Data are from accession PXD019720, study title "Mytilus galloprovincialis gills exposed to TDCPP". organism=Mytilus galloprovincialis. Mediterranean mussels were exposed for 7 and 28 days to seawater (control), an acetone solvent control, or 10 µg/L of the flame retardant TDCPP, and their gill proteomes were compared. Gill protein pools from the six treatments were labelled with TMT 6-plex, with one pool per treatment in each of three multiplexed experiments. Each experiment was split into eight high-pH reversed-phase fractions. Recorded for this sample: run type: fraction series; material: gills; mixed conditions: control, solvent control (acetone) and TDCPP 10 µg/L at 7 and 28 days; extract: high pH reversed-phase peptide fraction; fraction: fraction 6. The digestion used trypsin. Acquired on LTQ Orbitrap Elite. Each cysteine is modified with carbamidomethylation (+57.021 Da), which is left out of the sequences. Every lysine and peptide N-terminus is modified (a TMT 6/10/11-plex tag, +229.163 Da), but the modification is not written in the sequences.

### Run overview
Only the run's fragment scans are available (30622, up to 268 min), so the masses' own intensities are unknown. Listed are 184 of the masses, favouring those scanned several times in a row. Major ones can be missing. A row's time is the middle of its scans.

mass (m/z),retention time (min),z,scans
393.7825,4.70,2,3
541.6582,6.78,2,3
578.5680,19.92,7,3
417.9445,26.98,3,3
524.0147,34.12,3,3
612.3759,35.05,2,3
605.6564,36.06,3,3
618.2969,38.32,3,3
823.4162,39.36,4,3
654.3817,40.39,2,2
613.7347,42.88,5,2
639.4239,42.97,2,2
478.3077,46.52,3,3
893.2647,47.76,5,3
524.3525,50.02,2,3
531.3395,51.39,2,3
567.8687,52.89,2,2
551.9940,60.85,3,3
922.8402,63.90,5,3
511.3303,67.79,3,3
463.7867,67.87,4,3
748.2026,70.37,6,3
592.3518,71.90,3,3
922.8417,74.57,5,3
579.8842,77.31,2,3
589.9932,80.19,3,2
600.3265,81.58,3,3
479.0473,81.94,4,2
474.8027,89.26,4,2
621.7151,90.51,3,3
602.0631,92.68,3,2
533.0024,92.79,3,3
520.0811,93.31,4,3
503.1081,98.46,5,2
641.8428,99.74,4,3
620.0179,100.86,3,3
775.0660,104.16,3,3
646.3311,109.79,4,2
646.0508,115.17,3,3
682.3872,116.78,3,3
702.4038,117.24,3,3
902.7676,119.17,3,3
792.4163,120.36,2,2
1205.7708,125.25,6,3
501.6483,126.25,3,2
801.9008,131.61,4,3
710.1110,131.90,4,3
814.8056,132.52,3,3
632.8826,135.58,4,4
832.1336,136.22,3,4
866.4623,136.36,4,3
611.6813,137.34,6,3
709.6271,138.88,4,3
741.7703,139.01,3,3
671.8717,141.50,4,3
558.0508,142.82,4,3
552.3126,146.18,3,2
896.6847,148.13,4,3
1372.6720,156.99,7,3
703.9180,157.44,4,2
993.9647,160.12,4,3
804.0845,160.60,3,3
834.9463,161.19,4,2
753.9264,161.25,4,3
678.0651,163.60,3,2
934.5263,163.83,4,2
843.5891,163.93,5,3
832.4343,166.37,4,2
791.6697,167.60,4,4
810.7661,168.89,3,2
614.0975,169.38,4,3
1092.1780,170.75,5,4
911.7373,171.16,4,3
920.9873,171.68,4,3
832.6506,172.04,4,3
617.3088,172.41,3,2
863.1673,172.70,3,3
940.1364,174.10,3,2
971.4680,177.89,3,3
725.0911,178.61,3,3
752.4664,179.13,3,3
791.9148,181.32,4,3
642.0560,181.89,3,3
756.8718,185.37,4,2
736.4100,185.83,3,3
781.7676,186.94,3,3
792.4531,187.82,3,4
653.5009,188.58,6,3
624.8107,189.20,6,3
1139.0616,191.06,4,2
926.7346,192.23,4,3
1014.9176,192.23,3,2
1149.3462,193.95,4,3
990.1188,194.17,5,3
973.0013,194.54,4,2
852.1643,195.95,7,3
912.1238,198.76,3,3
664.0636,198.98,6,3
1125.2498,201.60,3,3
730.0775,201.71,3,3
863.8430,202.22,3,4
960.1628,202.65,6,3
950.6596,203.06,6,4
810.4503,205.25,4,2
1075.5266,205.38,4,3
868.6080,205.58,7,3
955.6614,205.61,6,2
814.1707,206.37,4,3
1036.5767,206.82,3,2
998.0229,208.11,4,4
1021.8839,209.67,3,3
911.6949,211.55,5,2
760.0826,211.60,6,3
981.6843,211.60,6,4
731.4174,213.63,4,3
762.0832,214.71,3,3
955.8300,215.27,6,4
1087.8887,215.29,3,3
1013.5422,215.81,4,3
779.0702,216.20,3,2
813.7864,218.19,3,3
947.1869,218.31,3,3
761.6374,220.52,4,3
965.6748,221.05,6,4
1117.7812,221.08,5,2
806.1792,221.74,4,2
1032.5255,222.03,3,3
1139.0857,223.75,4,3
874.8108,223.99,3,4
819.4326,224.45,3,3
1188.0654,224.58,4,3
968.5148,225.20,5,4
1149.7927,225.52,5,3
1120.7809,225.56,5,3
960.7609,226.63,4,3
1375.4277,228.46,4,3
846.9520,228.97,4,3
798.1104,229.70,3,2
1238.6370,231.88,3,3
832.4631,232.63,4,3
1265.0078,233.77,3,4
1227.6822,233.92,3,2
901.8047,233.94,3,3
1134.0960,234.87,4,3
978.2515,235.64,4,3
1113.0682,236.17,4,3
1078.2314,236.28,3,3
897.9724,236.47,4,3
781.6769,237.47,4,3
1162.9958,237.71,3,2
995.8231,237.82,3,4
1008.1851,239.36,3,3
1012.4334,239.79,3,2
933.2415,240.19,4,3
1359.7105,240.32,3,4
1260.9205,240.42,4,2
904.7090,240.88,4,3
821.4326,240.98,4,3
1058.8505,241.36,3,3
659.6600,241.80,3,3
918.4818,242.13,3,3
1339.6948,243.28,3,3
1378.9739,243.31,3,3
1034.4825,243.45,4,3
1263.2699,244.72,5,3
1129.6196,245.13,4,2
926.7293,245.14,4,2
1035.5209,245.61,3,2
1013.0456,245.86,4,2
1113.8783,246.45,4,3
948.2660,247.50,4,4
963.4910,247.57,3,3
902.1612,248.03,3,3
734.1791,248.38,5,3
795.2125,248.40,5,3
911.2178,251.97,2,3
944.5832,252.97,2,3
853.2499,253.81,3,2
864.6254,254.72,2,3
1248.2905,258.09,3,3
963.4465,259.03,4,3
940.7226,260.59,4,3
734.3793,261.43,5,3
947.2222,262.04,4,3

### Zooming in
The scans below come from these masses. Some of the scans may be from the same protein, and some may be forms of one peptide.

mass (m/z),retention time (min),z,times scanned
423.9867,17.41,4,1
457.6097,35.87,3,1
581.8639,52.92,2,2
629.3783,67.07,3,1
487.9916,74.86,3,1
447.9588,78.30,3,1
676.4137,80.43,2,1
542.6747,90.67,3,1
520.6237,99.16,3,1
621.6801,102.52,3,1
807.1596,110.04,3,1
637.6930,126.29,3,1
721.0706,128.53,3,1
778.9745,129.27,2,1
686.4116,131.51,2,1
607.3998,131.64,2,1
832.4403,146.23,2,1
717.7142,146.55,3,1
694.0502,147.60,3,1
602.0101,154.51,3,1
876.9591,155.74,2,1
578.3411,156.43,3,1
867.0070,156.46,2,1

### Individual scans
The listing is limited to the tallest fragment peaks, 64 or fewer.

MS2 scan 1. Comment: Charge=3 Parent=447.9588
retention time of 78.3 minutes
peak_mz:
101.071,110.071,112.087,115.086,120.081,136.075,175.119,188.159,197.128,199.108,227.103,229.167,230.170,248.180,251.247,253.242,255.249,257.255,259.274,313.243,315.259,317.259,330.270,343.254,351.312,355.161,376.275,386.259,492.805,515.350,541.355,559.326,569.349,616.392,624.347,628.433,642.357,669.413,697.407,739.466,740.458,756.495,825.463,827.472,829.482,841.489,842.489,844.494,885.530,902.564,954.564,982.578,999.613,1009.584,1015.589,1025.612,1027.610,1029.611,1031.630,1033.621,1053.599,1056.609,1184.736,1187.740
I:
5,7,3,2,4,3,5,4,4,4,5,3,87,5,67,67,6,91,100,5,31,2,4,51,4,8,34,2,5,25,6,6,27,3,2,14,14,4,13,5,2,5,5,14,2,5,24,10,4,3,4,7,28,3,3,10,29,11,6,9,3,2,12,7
Possible sequences:
#1 IPEQIRK	0.85
Assignments: 101.071 = imm Q | 112.087 = imm R-NH3 | 230.170 = intact tag | 315.259 = a(1) | 343.254 = b(1) | 355.161 = internal-PEQ | 376.275 = y(1) | 515.350 = y(2)-NH3 | 541.355 = a(3) | 569.349 = b(3) | 624.347 = internal-PEQIR | 628.433 = y(3)-NH3 | 669.413 = a(4) | 697.407 = b(4) | 756.495 = y(4)-NH3 | 885.530 = y(5)-NH3 | 902.564 = y(5) | 999.613 = y(6)

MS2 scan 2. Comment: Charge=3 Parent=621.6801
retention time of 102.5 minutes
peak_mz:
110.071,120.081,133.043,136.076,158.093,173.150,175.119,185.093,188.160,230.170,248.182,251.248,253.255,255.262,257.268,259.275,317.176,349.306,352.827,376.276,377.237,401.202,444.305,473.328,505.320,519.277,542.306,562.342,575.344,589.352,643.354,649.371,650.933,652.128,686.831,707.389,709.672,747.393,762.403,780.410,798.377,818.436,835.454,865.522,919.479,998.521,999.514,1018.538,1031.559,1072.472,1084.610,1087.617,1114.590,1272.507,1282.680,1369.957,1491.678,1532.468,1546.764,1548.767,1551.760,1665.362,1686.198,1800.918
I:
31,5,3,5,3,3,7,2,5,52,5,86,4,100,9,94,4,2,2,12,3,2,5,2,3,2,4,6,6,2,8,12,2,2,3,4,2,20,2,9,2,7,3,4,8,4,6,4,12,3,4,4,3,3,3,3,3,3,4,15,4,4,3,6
Possible sequences:
#1 YKDYWSGEK	0.90
Assignments: 136.076 = imm Y | 230.170 = intact tag | 376.276 = y(1) | 505.320 = y(2) | 562.342 = y(3) | 649.371 = y(4) | 835.454 = y(5) | 865.522 = b(3) | 998.521 = y(6)

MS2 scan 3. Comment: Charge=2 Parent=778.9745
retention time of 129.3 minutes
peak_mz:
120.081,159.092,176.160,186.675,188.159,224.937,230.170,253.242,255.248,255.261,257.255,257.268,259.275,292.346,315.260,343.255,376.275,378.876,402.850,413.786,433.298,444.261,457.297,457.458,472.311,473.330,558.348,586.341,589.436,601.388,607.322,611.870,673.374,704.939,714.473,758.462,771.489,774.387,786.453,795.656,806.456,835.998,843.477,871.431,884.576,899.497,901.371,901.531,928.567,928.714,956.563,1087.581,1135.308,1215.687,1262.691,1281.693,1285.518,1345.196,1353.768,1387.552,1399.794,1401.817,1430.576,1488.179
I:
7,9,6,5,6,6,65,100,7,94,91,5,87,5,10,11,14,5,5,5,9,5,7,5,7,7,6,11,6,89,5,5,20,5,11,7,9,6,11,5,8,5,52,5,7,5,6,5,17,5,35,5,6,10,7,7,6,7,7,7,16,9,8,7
Possible sequences:
#1 LNESLGLPAGK	0.99
Assignments: 230.170 = intact tag | 315.260 = a(1) | 343.255 = b(1) | 376.275 = y(1) | 433.298 = y(2) | 457.297 = b(2) | 558.348 = a(3) | 586.341 = b(3) | 601.388 = y(4) | 673.374 = b(4) | 714.473 = y(5) | 758.462 = a(5) | 771.489 = y(6) | 786.453 = b(5) | 843.477 = b(6) | 884.576 = y(7) | 928.567 = a(7) | 956.563 = b(7)

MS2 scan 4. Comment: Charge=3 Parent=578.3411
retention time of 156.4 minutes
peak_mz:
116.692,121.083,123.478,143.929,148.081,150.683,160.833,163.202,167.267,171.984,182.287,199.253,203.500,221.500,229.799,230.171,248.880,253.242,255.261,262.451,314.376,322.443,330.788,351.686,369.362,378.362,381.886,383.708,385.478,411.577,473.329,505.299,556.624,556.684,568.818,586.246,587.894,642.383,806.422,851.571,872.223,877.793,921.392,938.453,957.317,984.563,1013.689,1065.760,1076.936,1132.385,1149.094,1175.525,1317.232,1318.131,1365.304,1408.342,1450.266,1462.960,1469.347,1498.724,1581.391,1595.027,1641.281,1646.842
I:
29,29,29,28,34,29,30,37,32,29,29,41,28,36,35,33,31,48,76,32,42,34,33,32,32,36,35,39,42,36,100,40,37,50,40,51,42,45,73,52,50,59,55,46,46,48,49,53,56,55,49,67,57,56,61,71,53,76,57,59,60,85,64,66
Possible sequences:
#1 QFVSDPIMIPK	0.90
Assignments: 230.171 = intact tag | 473.329 = y(2) | 505.299 = b(2) | 806.422 = b(5)

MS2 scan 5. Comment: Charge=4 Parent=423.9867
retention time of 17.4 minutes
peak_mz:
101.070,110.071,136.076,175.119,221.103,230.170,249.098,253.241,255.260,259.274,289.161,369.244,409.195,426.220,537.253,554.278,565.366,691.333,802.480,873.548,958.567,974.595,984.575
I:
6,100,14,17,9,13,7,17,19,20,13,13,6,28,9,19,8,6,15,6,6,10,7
Possible sequences:
#1 RPVYGVTHQHNR	0.99
Assignments: 101.070 = imm Q | 110.071 = imm H | 136.076 = imm Y | 175.119 = y(1) | 230.170 = intact tag | 289.161 = y(2) | 409.195 = y(3)-NH3 | 426.220 = y(3) | 537.253 = y(4)-NH3 | 554.278 = y(4) | 565.366 = b(3)-NH3 | 691.333 = y(5) | 802.480 = b(5) | 984.575 = b(7)-H2O

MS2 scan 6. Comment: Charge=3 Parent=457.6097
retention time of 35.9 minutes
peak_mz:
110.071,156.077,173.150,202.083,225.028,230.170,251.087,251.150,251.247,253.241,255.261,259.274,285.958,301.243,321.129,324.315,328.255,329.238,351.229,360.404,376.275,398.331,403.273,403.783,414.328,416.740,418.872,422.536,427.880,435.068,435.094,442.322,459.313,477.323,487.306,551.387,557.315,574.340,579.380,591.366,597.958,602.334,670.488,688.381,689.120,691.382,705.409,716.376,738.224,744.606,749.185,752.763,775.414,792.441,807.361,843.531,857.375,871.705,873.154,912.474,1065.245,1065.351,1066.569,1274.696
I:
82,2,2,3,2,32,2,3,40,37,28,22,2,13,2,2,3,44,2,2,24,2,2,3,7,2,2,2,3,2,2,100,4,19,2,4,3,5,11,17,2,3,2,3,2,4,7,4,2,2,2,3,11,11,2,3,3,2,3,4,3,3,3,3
Possible sequences:
#1 VLHSNNTK	0.99
Assignments: 110.071 = imm H | 202.083 = internal-SN | 230.170 = intact tag | 251.150 = internal-LH | 301.243 = a(1) | 329.238 = b(1) | 376.275 = y(1) | 414.328 = a(2) | 442.322 = b(2) | 459.313 = y(2)-H2O | 477.323 = y(2) | 551.387 = a(3) | 574.340 = y(3)-NH3 | 579.380 = b(3) | 591.366 = y(3) | 688.381 = y(4)-NH3 | 705.409 = y(4) | 775.414 = y(5)-NH3 | 792.441 = y(5) | 912.474 = y(6)-NH3

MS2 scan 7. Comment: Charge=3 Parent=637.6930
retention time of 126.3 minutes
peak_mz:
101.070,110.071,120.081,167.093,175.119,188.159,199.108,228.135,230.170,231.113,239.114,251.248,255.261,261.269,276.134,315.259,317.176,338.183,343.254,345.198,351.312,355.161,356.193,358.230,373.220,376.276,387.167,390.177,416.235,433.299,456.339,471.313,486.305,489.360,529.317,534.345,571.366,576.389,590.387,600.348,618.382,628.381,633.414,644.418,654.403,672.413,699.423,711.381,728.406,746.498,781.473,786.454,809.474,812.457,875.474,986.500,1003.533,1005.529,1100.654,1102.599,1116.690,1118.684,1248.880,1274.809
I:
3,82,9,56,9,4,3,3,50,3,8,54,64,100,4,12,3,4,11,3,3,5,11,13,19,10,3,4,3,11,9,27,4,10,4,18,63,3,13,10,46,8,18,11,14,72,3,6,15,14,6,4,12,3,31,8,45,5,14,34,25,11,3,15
Possible sequences:
#1 ILDTHVQFQNIPTR	0.99
Assignments: 101.070 = imm Q | 110.071 = imm H | 120.081 = imm F | 175.119 = y(1) | 199.108 = internal-PT | 228.135 = internal-VQ | 230.170 = intact tag | 239.114 = internal-TH | 276.134 = internal-QF | 315.259 = a(1) | 338.183 = internal-THV | 343.254 = b(1) | 356.193 = y(3)-NH3 | 373.220 = y(3) | 390.177 = internal-FQN | 456.339 = b(2) | 486.305 = y(4) | 571.366 = b(3) | 600.348 = y(5) | 644.418 = a(4) | 654.403 = b(4)-H2O | 672.413 = b(4) | 711.381 = y(6)-NH3 | 728.406 = y(6) | 781.473 = a(5) | 809.474 = b(5) | 875.474 = y(7) | 986.500 = y(8)-NH3 | 1003.533 = y(8) | 1102.599 = y(9)

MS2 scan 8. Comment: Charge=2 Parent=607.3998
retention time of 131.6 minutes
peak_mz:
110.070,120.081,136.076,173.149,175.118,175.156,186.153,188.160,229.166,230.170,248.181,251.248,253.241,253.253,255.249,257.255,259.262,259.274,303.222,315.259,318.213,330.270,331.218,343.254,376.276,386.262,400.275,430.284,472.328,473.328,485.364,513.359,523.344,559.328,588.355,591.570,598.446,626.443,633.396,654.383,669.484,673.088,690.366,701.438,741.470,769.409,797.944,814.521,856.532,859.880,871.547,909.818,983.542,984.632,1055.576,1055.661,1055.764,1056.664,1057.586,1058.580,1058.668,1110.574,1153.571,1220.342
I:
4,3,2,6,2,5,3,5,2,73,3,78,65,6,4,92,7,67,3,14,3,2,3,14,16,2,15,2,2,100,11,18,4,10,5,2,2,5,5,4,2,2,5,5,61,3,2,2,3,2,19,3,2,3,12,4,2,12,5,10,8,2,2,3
Possible sequences:
#1 IGLLDPK	0.99
Assignments: 230.170 = intact tag | 315.259 = a(1) | 343.254 = b(1) | 376.276 = y(1) | 400.275 = b(2) | 473.328 = y(2) | 485.364 = a(3) | 513.359 = b(3) | 588.355 = y(3) | 598.446 = a(4) | 626.443 = b(4) | 701.438 = y(4) | 741.470 = b(5) | 814.521 = y(5) | 871.547 = y(6)

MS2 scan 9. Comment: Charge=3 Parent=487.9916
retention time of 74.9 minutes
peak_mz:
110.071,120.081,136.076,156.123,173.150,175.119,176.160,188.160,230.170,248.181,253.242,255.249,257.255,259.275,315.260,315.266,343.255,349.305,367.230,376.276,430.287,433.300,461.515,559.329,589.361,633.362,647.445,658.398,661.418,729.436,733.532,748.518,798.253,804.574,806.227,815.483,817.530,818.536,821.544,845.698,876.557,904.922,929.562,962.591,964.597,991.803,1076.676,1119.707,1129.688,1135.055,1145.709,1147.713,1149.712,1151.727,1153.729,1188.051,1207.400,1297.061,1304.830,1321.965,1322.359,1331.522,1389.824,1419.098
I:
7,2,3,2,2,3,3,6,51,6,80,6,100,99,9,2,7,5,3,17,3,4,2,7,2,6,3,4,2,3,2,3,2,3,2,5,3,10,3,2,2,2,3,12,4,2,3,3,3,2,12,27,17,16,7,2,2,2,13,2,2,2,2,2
Possible sequences:
#1 ISEVAKK	0.90
Assignments: 230.170 = intact tag | 315.260 = a(1) | 343.255 = b(1) | 376.276 = y(1) | 430.287 = b(2) | 559.329 = b(3) | 658.398 = b(4) | 729.436 = b(5) | 733.532 = y(2) | 804.574 = y(3) | 1119.707 = y(6)

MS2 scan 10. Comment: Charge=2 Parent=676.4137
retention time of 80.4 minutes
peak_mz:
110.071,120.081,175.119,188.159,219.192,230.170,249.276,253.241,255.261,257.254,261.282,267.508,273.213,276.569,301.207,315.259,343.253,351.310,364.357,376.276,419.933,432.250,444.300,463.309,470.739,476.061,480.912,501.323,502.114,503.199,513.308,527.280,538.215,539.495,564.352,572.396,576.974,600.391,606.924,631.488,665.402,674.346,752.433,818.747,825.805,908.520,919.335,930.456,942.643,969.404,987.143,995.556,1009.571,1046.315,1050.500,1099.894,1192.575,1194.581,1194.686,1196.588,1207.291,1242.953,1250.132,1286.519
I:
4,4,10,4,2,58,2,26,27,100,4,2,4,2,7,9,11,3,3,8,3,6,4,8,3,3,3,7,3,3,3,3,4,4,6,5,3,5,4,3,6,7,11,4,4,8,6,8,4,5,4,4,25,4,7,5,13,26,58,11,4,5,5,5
Possible sequences:
#1 ITGVSTTSK	0.99
Assignments: 230.170 = intact tag | 315.259 = a(1) | 343.253 = b(1) | 376.276 = y(1) | 444.300 = b(2) | 463.309 = y(2) | 501.323 = b(3) | 564.352 = y(3) | 572.396 = a(4) | 600.391 = b(4) | 665.402 = y(4) | 752.433 = y(5) | 908.520 = y(7) | 1009.571 = y(8)

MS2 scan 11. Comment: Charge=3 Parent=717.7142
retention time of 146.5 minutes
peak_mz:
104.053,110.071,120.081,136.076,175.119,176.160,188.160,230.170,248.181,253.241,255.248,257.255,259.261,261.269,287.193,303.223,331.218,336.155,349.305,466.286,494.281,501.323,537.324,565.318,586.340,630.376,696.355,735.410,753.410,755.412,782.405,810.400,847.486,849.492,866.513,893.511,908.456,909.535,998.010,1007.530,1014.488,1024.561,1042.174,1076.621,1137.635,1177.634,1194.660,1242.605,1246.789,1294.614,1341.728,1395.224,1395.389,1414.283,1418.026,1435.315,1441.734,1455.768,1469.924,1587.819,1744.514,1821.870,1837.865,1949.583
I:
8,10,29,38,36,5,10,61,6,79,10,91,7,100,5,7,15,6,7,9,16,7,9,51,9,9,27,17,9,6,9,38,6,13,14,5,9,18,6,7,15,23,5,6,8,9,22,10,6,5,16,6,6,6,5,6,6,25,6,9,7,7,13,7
Possible sequences:
#1 TYAMNFGLDYVKDR	0.99
Assignments: 104.053 = imm M | 120.081 = imm F | 136.076 = imm Y | 175.119 = y(1) | 230.170 = intact tag | 303.223 = a(1) | 331.218 = b(1) | 466.286 = a(2) | 494.281 = b(2) | 537.324 = a(3) | 565.318 = b(3) | 630.376 = y(3)-NH3 | 696.355 = b(4) | 782.405 = a(5) | 810.400 = b(5) | 909.535 = y(5) | 1007.530 = y(6)-NH3 | 1014.488 = b(7) | 1024.561 = y(6) | 1137.635 = y(7) | 1177.634 = y(8)-NH3 | 1194.660 = y(8) | 1242.605 = b(9) | 1341.728 = y(9) | 1455.768 = y(10)

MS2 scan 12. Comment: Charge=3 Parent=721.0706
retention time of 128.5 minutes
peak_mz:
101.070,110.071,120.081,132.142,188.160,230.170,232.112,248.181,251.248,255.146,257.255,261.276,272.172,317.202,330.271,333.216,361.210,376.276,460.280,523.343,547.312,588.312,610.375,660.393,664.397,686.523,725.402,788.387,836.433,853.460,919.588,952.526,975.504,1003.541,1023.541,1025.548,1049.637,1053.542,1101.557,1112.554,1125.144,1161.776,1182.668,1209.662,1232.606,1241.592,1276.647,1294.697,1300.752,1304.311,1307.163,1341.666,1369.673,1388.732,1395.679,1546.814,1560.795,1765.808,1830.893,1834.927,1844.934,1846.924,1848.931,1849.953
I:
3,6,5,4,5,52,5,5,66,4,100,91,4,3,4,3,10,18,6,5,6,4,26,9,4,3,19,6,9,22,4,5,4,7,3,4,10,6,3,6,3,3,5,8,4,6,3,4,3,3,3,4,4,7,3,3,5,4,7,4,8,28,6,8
Possible sequences:
#1 SKFVECVQDSFK	0.99
Assignments: 101.070 = imm Q | 120.081 = imm F | 230.170 = intact tag | 317.202 = b(1) | 376.276 = y(1) | 523.343 = y(2) | 610.375 = y(3) | 725.402 = y(4) | 836.433 = y(5)-NH3 | 853.460 = y(5) | 952.526 = y(6) | 1049.637 = b(5) | 1112.554 = y(7) | 1209.662 = b(6) | 1241.592 = y(8)

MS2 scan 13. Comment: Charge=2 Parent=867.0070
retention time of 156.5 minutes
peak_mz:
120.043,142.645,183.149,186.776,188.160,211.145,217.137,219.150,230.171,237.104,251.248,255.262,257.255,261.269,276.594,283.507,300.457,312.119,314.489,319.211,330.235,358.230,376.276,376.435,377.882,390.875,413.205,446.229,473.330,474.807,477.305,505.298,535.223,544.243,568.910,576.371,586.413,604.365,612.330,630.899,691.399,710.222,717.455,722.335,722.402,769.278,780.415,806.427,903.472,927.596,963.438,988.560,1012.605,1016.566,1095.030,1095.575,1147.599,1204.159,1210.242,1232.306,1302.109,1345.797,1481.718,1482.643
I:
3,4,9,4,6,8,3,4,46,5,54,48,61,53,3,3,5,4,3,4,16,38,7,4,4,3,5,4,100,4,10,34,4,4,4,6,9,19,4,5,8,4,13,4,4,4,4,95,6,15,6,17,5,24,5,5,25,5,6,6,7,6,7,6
The same neutral mass as scan 4, at another charge and at about the same time. The peaks in common include scan 4's b(2), b(5) and y(2).
Possible sequences:
#1 QFVSDPIMIPK	0.99
Assignments: 183.149 = internal-PI-CO | 211.145 = internal-PI | 230.171 = intact tag | 330.235 = a(1) | 358.230 = b(1) | 376.276 = y(1) | 413.205 = internal-SDPI | 473.330 = y(2) | 477.305 = a(2) | 505.298 = b(2) | 576.371 = a(3) | 586.413 = y(3) | 604.365 = b(3) | 691.399 = b(4) | 717.455 = y(4) | 806.427 = b(5) | 903.472 = b(6) | 927.596 = y(6) | 1016.566 = b(7) | 1147.599 = b(8)

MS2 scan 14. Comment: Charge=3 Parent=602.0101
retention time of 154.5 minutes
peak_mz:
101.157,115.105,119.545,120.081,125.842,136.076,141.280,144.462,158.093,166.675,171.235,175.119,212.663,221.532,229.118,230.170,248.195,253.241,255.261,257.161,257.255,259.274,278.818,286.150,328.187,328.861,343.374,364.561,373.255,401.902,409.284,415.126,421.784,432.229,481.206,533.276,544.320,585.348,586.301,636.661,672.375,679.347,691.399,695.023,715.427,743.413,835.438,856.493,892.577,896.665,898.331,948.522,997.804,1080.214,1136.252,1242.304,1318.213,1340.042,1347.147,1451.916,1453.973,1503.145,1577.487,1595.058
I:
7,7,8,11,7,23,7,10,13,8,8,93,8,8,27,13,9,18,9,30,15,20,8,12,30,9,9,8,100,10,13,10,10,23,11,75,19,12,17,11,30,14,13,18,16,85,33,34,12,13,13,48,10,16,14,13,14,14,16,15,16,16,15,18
Possible sequences:
#1 SDTPILLYQLQQR	0.99
Assignments: 136.076 = imm Y | 158.093 = y(1)-NH3 | 175.119 = y(1) | 230.170 = intact tag | 286.150 = y(2)-NH3 | 432.229 = b(2) | 533.276 = b(3) | 544.320 = y(4) | 672.375 = y(5) | 743.413 = b(5) | 835.438 = y(6) | 856.493 = b(6) | 948.522 = y(7)

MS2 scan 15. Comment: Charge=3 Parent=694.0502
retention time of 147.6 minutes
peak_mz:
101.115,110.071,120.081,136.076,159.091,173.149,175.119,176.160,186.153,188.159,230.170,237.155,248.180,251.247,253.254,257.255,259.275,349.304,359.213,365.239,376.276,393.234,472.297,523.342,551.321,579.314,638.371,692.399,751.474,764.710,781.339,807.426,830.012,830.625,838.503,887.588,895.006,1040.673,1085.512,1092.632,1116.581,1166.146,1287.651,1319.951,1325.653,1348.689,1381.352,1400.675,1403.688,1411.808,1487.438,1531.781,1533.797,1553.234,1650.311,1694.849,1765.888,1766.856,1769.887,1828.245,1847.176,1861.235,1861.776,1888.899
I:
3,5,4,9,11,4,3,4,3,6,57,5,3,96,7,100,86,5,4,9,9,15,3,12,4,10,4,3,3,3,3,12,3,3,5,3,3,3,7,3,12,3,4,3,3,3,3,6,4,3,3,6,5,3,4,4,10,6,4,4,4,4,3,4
Possible sequences:
#1 YWIDYDKDFK	0.99
Assignments: 120.081 = imm F | 136.076 = imm Y | 159.091 = imm W | 230.170 = intact tag | 365.239 = a(1) | 376.276 = y(1) | 393.234 = b(1) | 523.342 = y(2) | 551.321 = a(2) | 579.314 = b(2) | 638.371 = y(3) | 692.399 = b(3) | 807.426 = b(4) | 1085.512 = b(6)

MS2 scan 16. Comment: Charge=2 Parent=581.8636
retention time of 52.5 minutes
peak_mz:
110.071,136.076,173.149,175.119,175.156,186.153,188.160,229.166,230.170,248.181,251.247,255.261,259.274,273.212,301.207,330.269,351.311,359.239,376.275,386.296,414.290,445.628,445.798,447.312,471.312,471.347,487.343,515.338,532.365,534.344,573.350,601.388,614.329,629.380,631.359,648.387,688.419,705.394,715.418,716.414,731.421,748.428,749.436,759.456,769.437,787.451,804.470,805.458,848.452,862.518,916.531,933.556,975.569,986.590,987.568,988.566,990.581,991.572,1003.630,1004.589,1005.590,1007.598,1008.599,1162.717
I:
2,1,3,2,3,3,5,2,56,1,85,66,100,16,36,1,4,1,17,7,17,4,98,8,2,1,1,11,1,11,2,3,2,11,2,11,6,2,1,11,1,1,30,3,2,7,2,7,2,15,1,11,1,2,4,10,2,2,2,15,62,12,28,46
Possible sequences:
#1 AITNSAK	0.99
Assignments: 230.170 = intact tag | 273.212 = a(1) | 301.207 = b(1) | 376.275 = y(1) | 386.296 = a(2) | 414.290 = b(2) | 447.312 = y(2) | 487.343 = a(3) | 515.338 = b(3) | 534.344 = y(3) | 573.350 = precursor-NH3++ | 601.388 = a(4) | 629.380 = b(4) | 631.359 = y(4)-NH3 | 648.387 = y(4) | 688.419 = a(5) | 716.414 = b(5) | 731.421 = y(5)-H2O | 749.436 = y(5) | 759.456 = a(6) | 769.437 = b(6)-H2O | 787.451 = b(6) | 862.518 = y(6) | 1162.717 = precursor

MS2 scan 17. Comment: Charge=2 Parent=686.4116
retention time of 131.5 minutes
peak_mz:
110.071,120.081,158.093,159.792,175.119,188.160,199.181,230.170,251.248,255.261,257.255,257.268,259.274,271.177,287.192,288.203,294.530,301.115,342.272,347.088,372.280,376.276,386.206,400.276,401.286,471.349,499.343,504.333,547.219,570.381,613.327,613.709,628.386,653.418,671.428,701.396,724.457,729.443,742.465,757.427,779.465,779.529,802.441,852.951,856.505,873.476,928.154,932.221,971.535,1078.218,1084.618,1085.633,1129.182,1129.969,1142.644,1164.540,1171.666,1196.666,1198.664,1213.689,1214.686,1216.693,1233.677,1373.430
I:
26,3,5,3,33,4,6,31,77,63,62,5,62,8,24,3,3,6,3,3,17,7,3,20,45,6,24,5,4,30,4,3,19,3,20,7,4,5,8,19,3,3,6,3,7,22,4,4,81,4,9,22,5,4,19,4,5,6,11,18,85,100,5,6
Possible sequences:
#1 GLVATANDLIR	0.99
Assignments: 158.093 = y(1)-NH3 | 175.119 = y(1) | 230.170 = intact tag | 271.177 = y(2)-NH3 | 287.192 = b(1) | 288.203 = y(2) | 301.115 = internal-AND | 372.280 = a(2) | 400.276 = b(2) | 401.286 = y(3) | 471.349 = a(3) | 499.343 = b(3) | 570.381 = b(4) | 613.327 = y(5)-NH3 | 653.418 = b(5)-H2O | 671.428 = b(5) | 701.396 = y(6) | 724.457 = b(6)-H2O | 742.465 = b(6) | 802.441 = y(7) | 856.505 = b(7) | 873.476 = y(8) | 971.535 = b(8) | 1084.618 = b(9) | 1085.633 = y(10)

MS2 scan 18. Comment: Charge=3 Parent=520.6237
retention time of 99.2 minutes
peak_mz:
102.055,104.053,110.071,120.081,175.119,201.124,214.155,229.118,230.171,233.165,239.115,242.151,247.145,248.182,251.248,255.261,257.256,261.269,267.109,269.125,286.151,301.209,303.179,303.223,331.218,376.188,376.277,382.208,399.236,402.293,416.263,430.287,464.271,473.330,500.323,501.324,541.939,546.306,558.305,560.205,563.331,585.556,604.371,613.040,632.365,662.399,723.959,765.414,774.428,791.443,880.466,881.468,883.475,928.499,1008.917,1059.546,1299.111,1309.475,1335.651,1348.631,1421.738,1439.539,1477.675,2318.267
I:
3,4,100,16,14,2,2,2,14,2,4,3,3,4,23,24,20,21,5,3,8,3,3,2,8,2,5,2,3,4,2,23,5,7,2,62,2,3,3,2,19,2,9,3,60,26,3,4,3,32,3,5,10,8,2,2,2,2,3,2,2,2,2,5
Possible sequences:
#1 TVAMHEVFLQR	0.99
Assignments: 102.055 = imm E | 104.053 = imm M | 110.071 = imm H | 120.081 = imm F | 175.119 = y(1) | 201.124 = internal-EV-CO | 214.155 = internal-LQ-CO | 229.118 = internal-EV | 230.171 = intact tag | 239.115 = internal-HE-CO | 242.151 = internal-LQ | 247.145 = internal-VF | 267.109 = internal-HE | 286.151 = y(2)-NH3 | 303.179 = y(2) | 303.223 = a(1) | 331.218 = b(1) | 376.188 = internal-EVF | 399.236 = y(3)-NH3 | 402.293 = a(2) | 416.263 = y(3) | 430.287 = b(2) | 473.330 = a(3) | 501.324 = b(3) | 546.306 = y(4)-NH3 | 563.331 = y(4) | 604.371 = a(4) | 632.365 = b(4) | 662.399 = y(5) | 791.443 = y(6) | 928.499 = y(7) | 1059.546 = y(8)

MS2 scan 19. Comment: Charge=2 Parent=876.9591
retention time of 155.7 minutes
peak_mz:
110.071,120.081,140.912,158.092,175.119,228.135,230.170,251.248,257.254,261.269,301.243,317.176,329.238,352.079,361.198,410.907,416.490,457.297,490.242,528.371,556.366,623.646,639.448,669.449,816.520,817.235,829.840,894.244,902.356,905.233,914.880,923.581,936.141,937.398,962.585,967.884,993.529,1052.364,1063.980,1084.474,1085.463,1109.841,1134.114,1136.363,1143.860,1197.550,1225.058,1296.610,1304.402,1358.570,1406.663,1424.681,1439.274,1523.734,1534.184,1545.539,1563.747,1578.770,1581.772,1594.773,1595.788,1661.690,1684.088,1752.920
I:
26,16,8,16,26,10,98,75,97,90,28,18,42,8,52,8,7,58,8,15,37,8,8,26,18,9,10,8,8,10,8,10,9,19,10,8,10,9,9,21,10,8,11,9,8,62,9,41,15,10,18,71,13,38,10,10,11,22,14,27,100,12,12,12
Possible sequences:
#1 VQVLFSSSGEEWR	0.99
Assignments: 120.081 = imm F | 158.092 = y(1)-NH3 | 175.119 = y(1) | 230.170 = intact tag | 301.243 = a(1) | 329.238 = b(1) | 361.198 = y(2) | 457.297 = b(2) | 490.242 = y(3) | 528.371 = a(3) | 556.366 = b(3) | 669.449 = b(4) | 816.520 = b(5) | 937.398 = y(8) | 1084.474 = y(9) | 1197.550 = y(10) | 1296.610 = y(11) | 1406.663 = y(12)-H2O | 1424.681 = y(12) | 1752.920 = precursor

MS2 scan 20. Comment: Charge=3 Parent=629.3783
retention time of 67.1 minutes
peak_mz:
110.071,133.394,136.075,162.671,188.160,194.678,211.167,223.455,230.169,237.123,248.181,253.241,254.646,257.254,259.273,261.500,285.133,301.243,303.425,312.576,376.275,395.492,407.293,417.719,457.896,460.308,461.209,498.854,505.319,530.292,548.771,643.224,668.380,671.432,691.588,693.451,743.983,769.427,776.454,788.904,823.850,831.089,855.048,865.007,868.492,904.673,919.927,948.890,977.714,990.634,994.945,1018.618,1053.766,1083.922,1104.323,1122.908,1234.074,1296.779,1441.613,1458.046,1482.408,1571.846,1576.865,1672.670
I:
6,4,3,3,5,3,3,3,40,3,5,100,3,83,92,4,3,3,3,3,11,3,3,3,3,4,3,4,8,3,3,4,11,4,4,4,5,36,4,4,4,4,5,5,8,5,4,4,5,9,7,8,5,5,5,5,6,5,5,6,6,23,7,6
Possible sequences:
#1 TKTQTVTYEK	0.90
Assignments: 136.075 = imm Y | 230.169 = intact tag | 376.275 = y(1) | 505.319 = y(2) | 668.380 = y(3) | 769.427 = y(4) | 868.492 = y(5) | 990.634 = a(5) | 1018.618 = b(5)

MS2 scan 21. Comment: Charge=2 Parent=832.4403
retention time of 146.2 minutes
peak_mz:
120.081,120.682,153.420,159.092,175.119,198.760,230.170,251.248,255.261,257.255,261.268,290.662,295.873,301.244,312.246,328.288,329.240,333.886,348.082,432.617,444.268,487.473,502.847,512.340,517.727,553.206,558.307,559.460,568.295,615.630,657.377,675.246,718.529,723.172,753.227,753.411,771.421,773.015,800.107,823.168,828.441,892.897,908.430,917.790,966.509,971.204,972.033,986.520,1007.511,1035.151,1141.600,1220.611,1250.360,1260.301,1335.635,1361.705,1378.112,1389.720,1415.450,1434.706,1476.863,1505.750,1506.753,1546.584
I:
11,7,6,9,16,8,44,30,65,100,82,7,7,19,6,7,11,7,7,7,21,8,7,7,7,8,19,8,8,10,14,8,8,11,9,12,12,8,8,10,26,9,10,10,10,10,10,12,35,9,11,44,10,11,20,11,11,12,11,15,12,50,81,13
Possible sequences:
#1 VDNVGGGWTVFQR	0.99
Assignments: 120.081 = imm F | 159.092 = imm W | 175.119 = y(1) | 230.170 = intact tag | 301.244 = a(1) | 329.240 = b(1) | 444.268 = b(2) | 558.307 = b(3) | 657.377 = b(4) | 753.411 = b(6)-H2O | 771.421 = b(6) | 828.441 = b(7) | 1007.511 = y(9) | 1220.611 = y(11) | 1335.635 = y(12) | 1361.705 = b(11)

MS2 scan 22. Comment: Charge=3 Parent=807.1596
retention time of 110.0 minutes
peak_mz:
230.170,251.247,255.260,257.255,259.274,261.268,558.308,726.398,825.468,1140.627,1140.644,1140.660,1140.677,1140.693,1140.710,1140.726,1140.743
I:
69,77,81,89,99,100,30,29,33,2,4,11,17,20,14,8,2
Possible sequences:
#1 AQEPAVPKPGQLAAVQK	0.90
Assignments: 230.170 = intact tag | 558.308 = b(3) | 726.398 = b(5) | 825.468 = b(6) | 1140.693 = y(9)

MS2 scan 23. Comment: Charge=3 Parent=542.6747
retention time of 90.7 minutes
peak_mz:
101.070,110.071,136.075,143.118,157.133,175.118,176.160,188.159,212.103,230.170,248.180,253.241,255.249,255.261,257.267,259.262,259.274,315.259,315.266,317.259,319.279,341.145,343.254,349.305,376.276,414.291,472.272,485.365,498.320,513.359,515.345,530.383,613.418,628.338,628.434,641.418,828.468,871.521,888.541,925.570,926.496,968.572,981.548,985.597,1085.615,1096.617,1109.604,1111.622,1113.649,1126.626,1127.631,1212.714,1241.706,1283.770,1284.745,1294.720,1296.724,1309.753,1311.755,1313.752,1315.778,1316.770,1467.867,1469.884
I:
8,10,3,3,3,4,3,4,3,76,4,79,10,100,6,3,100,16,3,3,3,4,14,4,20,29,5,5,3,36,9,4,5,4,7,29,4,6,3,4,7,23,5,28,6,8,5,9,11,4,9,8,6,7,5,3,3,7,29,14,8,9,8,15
Possible sequences:
#1 IAVQPNELRK	0.99
Assignments: 101.070 = imm Q | 230.170 = intact tag | 315.259 = a(1) | 341.145 = internal-PNE | 343.254 = b(1) | 376.276 = y(1) | 414.291 = b(2) | 485.365 = a(3) | 513.359 = b(3) | 515.345 = y(2)-NH3 | 613.418 = a(4) | 628.434 = y(3)-NH3 | 641.418 = b(4) | 871.521 = y(5)-NH3 | 888.541 = y(5) | 968.572 = y(6)-NH3 | 981.548 = b(7) | 985.597 = y(6) | 1096.617 = y(7)-NH3 | 1113.649 = y(7) | 1212.714 = y(8) | 1283.770 = y(9)

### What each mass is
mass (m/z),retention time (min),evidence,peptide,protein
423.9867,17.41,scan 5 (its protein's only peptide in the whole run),RPVYGVTHQHNR,Uncharacterized protein (A0A8B6E081) (rests on one peptide)
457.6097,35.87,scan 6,VLHSNNTK,Uncharacterized protein (A0A8B6FD06)
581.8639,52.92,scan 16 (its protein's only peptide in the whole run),AITNSAK,Fibrillin 1 (A0A8B6BVV5) (rests on one peptide)
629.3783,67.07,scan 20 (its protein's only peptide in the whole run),TKTQTVTYEK,Erythrocyte membrane protein band 4.1 (A0A8B6FR37) (rests on one peptide)
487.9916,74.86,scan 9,ISEVAKK,Sorting nexin (A0A8B6E5I6)
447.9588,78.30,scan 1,IPEQIRK,Band 7 domain-containing protein (A0A8B6GGD0)
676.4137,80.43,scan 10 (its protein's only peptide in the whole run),ITGVSTTSK,Ig-like domain-containing protein (A0A8B6BVF8) (rests on one peptide)
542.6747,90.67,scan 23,IAVQPNELRK,Acyl-coenzyme A oxidase (A0A8B6F498)
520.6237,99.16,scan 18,TVAMHEVFLQR,Sorting nexin (A0A8B6E5I6)
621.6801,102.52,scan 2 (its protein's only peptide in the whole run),YKDYWSGEK,non-specific serine/threonine protein kinase (A0A8B6EUC4) (rests on one peptide)
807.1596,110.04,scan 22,AQEPAVPKPGQLAAVQK,Splicing factor 3A subunit 1 (A0A8B6DE93)
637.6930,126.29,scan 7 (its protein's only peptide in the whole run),ILDTHVQFQNIPTR,Sulfotransferase domain-containing protein (A0A8B6GPR0) (rests on one peptide)
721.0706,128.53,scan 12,SKFVECVQDSFK,DUF19 domain-containing protein (A0A8B6DBC4)
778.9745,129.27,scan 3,LNESLGLPAGK,Splicing factor 3A subunit 1 (A0A8B6DE93)
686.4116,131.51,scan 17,GLVATANDLIR,Uncharacterized protein (A0A8B6FD06)
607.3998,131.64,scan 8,IGLLDPK,Splicing factor 3A subunit 1 (A0A8B6DE93)
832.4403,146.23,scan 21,VDNVGGGWTVFQR,FREP3
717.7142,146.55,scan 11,TYAMNFGLDYVKDR,Acyl-coenzyme A oxidase (A0A8B6F498)
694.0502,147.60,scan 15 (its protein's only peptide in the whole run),YWIDYDKDFK,Uncharacterized protein (A0A8B6DTP8) (rests on one peptide)
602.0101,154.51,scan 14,SDTPILLYQLQQR,Acyl-coenzyme A oxidase (A0A8B6F498)
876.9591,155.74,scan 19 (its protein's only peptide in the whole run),VQVLFSSSGEEWR,Vacuolar protein sorting-associated protein 13A/C (A0A8B6GML2) (rests on one peptide)
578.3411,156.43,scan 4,QFVSDPIMIPK,Acyl-coenzyme A oxidase (A0A8B6F498)
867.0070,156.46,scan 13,QFVSDPIMIPK,Acyl-coenzyme A oxidase (A0A8B6F498)

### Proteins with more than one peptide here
- Scans 3, 8 and 22: 3 peptides of Splicing factor 3A subunit 1 (MGAL_10B032753, A0A8B6DE93). These scans cover residues 81-97, 410-416 and 697-707 of its 746 residues.
- Scans 4, 11, 13, 14 and 23: 4 peptides of Acyl-coenzyme A oxidase (MGAL_10B014494, A0A8B6F498). These scans cover residues 43-52, 81-91, 366-378 and 387-400 of its 655 residues.
- Scans 6 and 17: 2 peptides of Uncharacterized protein (MGAL_10B005399, A0A8B6FD06). These scans cover residues 82-89 and 376-386 of its 596 residues.
- Scans 9 and 18: 2 peptides of Sorting nexin (MGAL_10B049361, A0A8B6E5I6). These scans cover residues 175-185 and 395-401 of its 447 residues.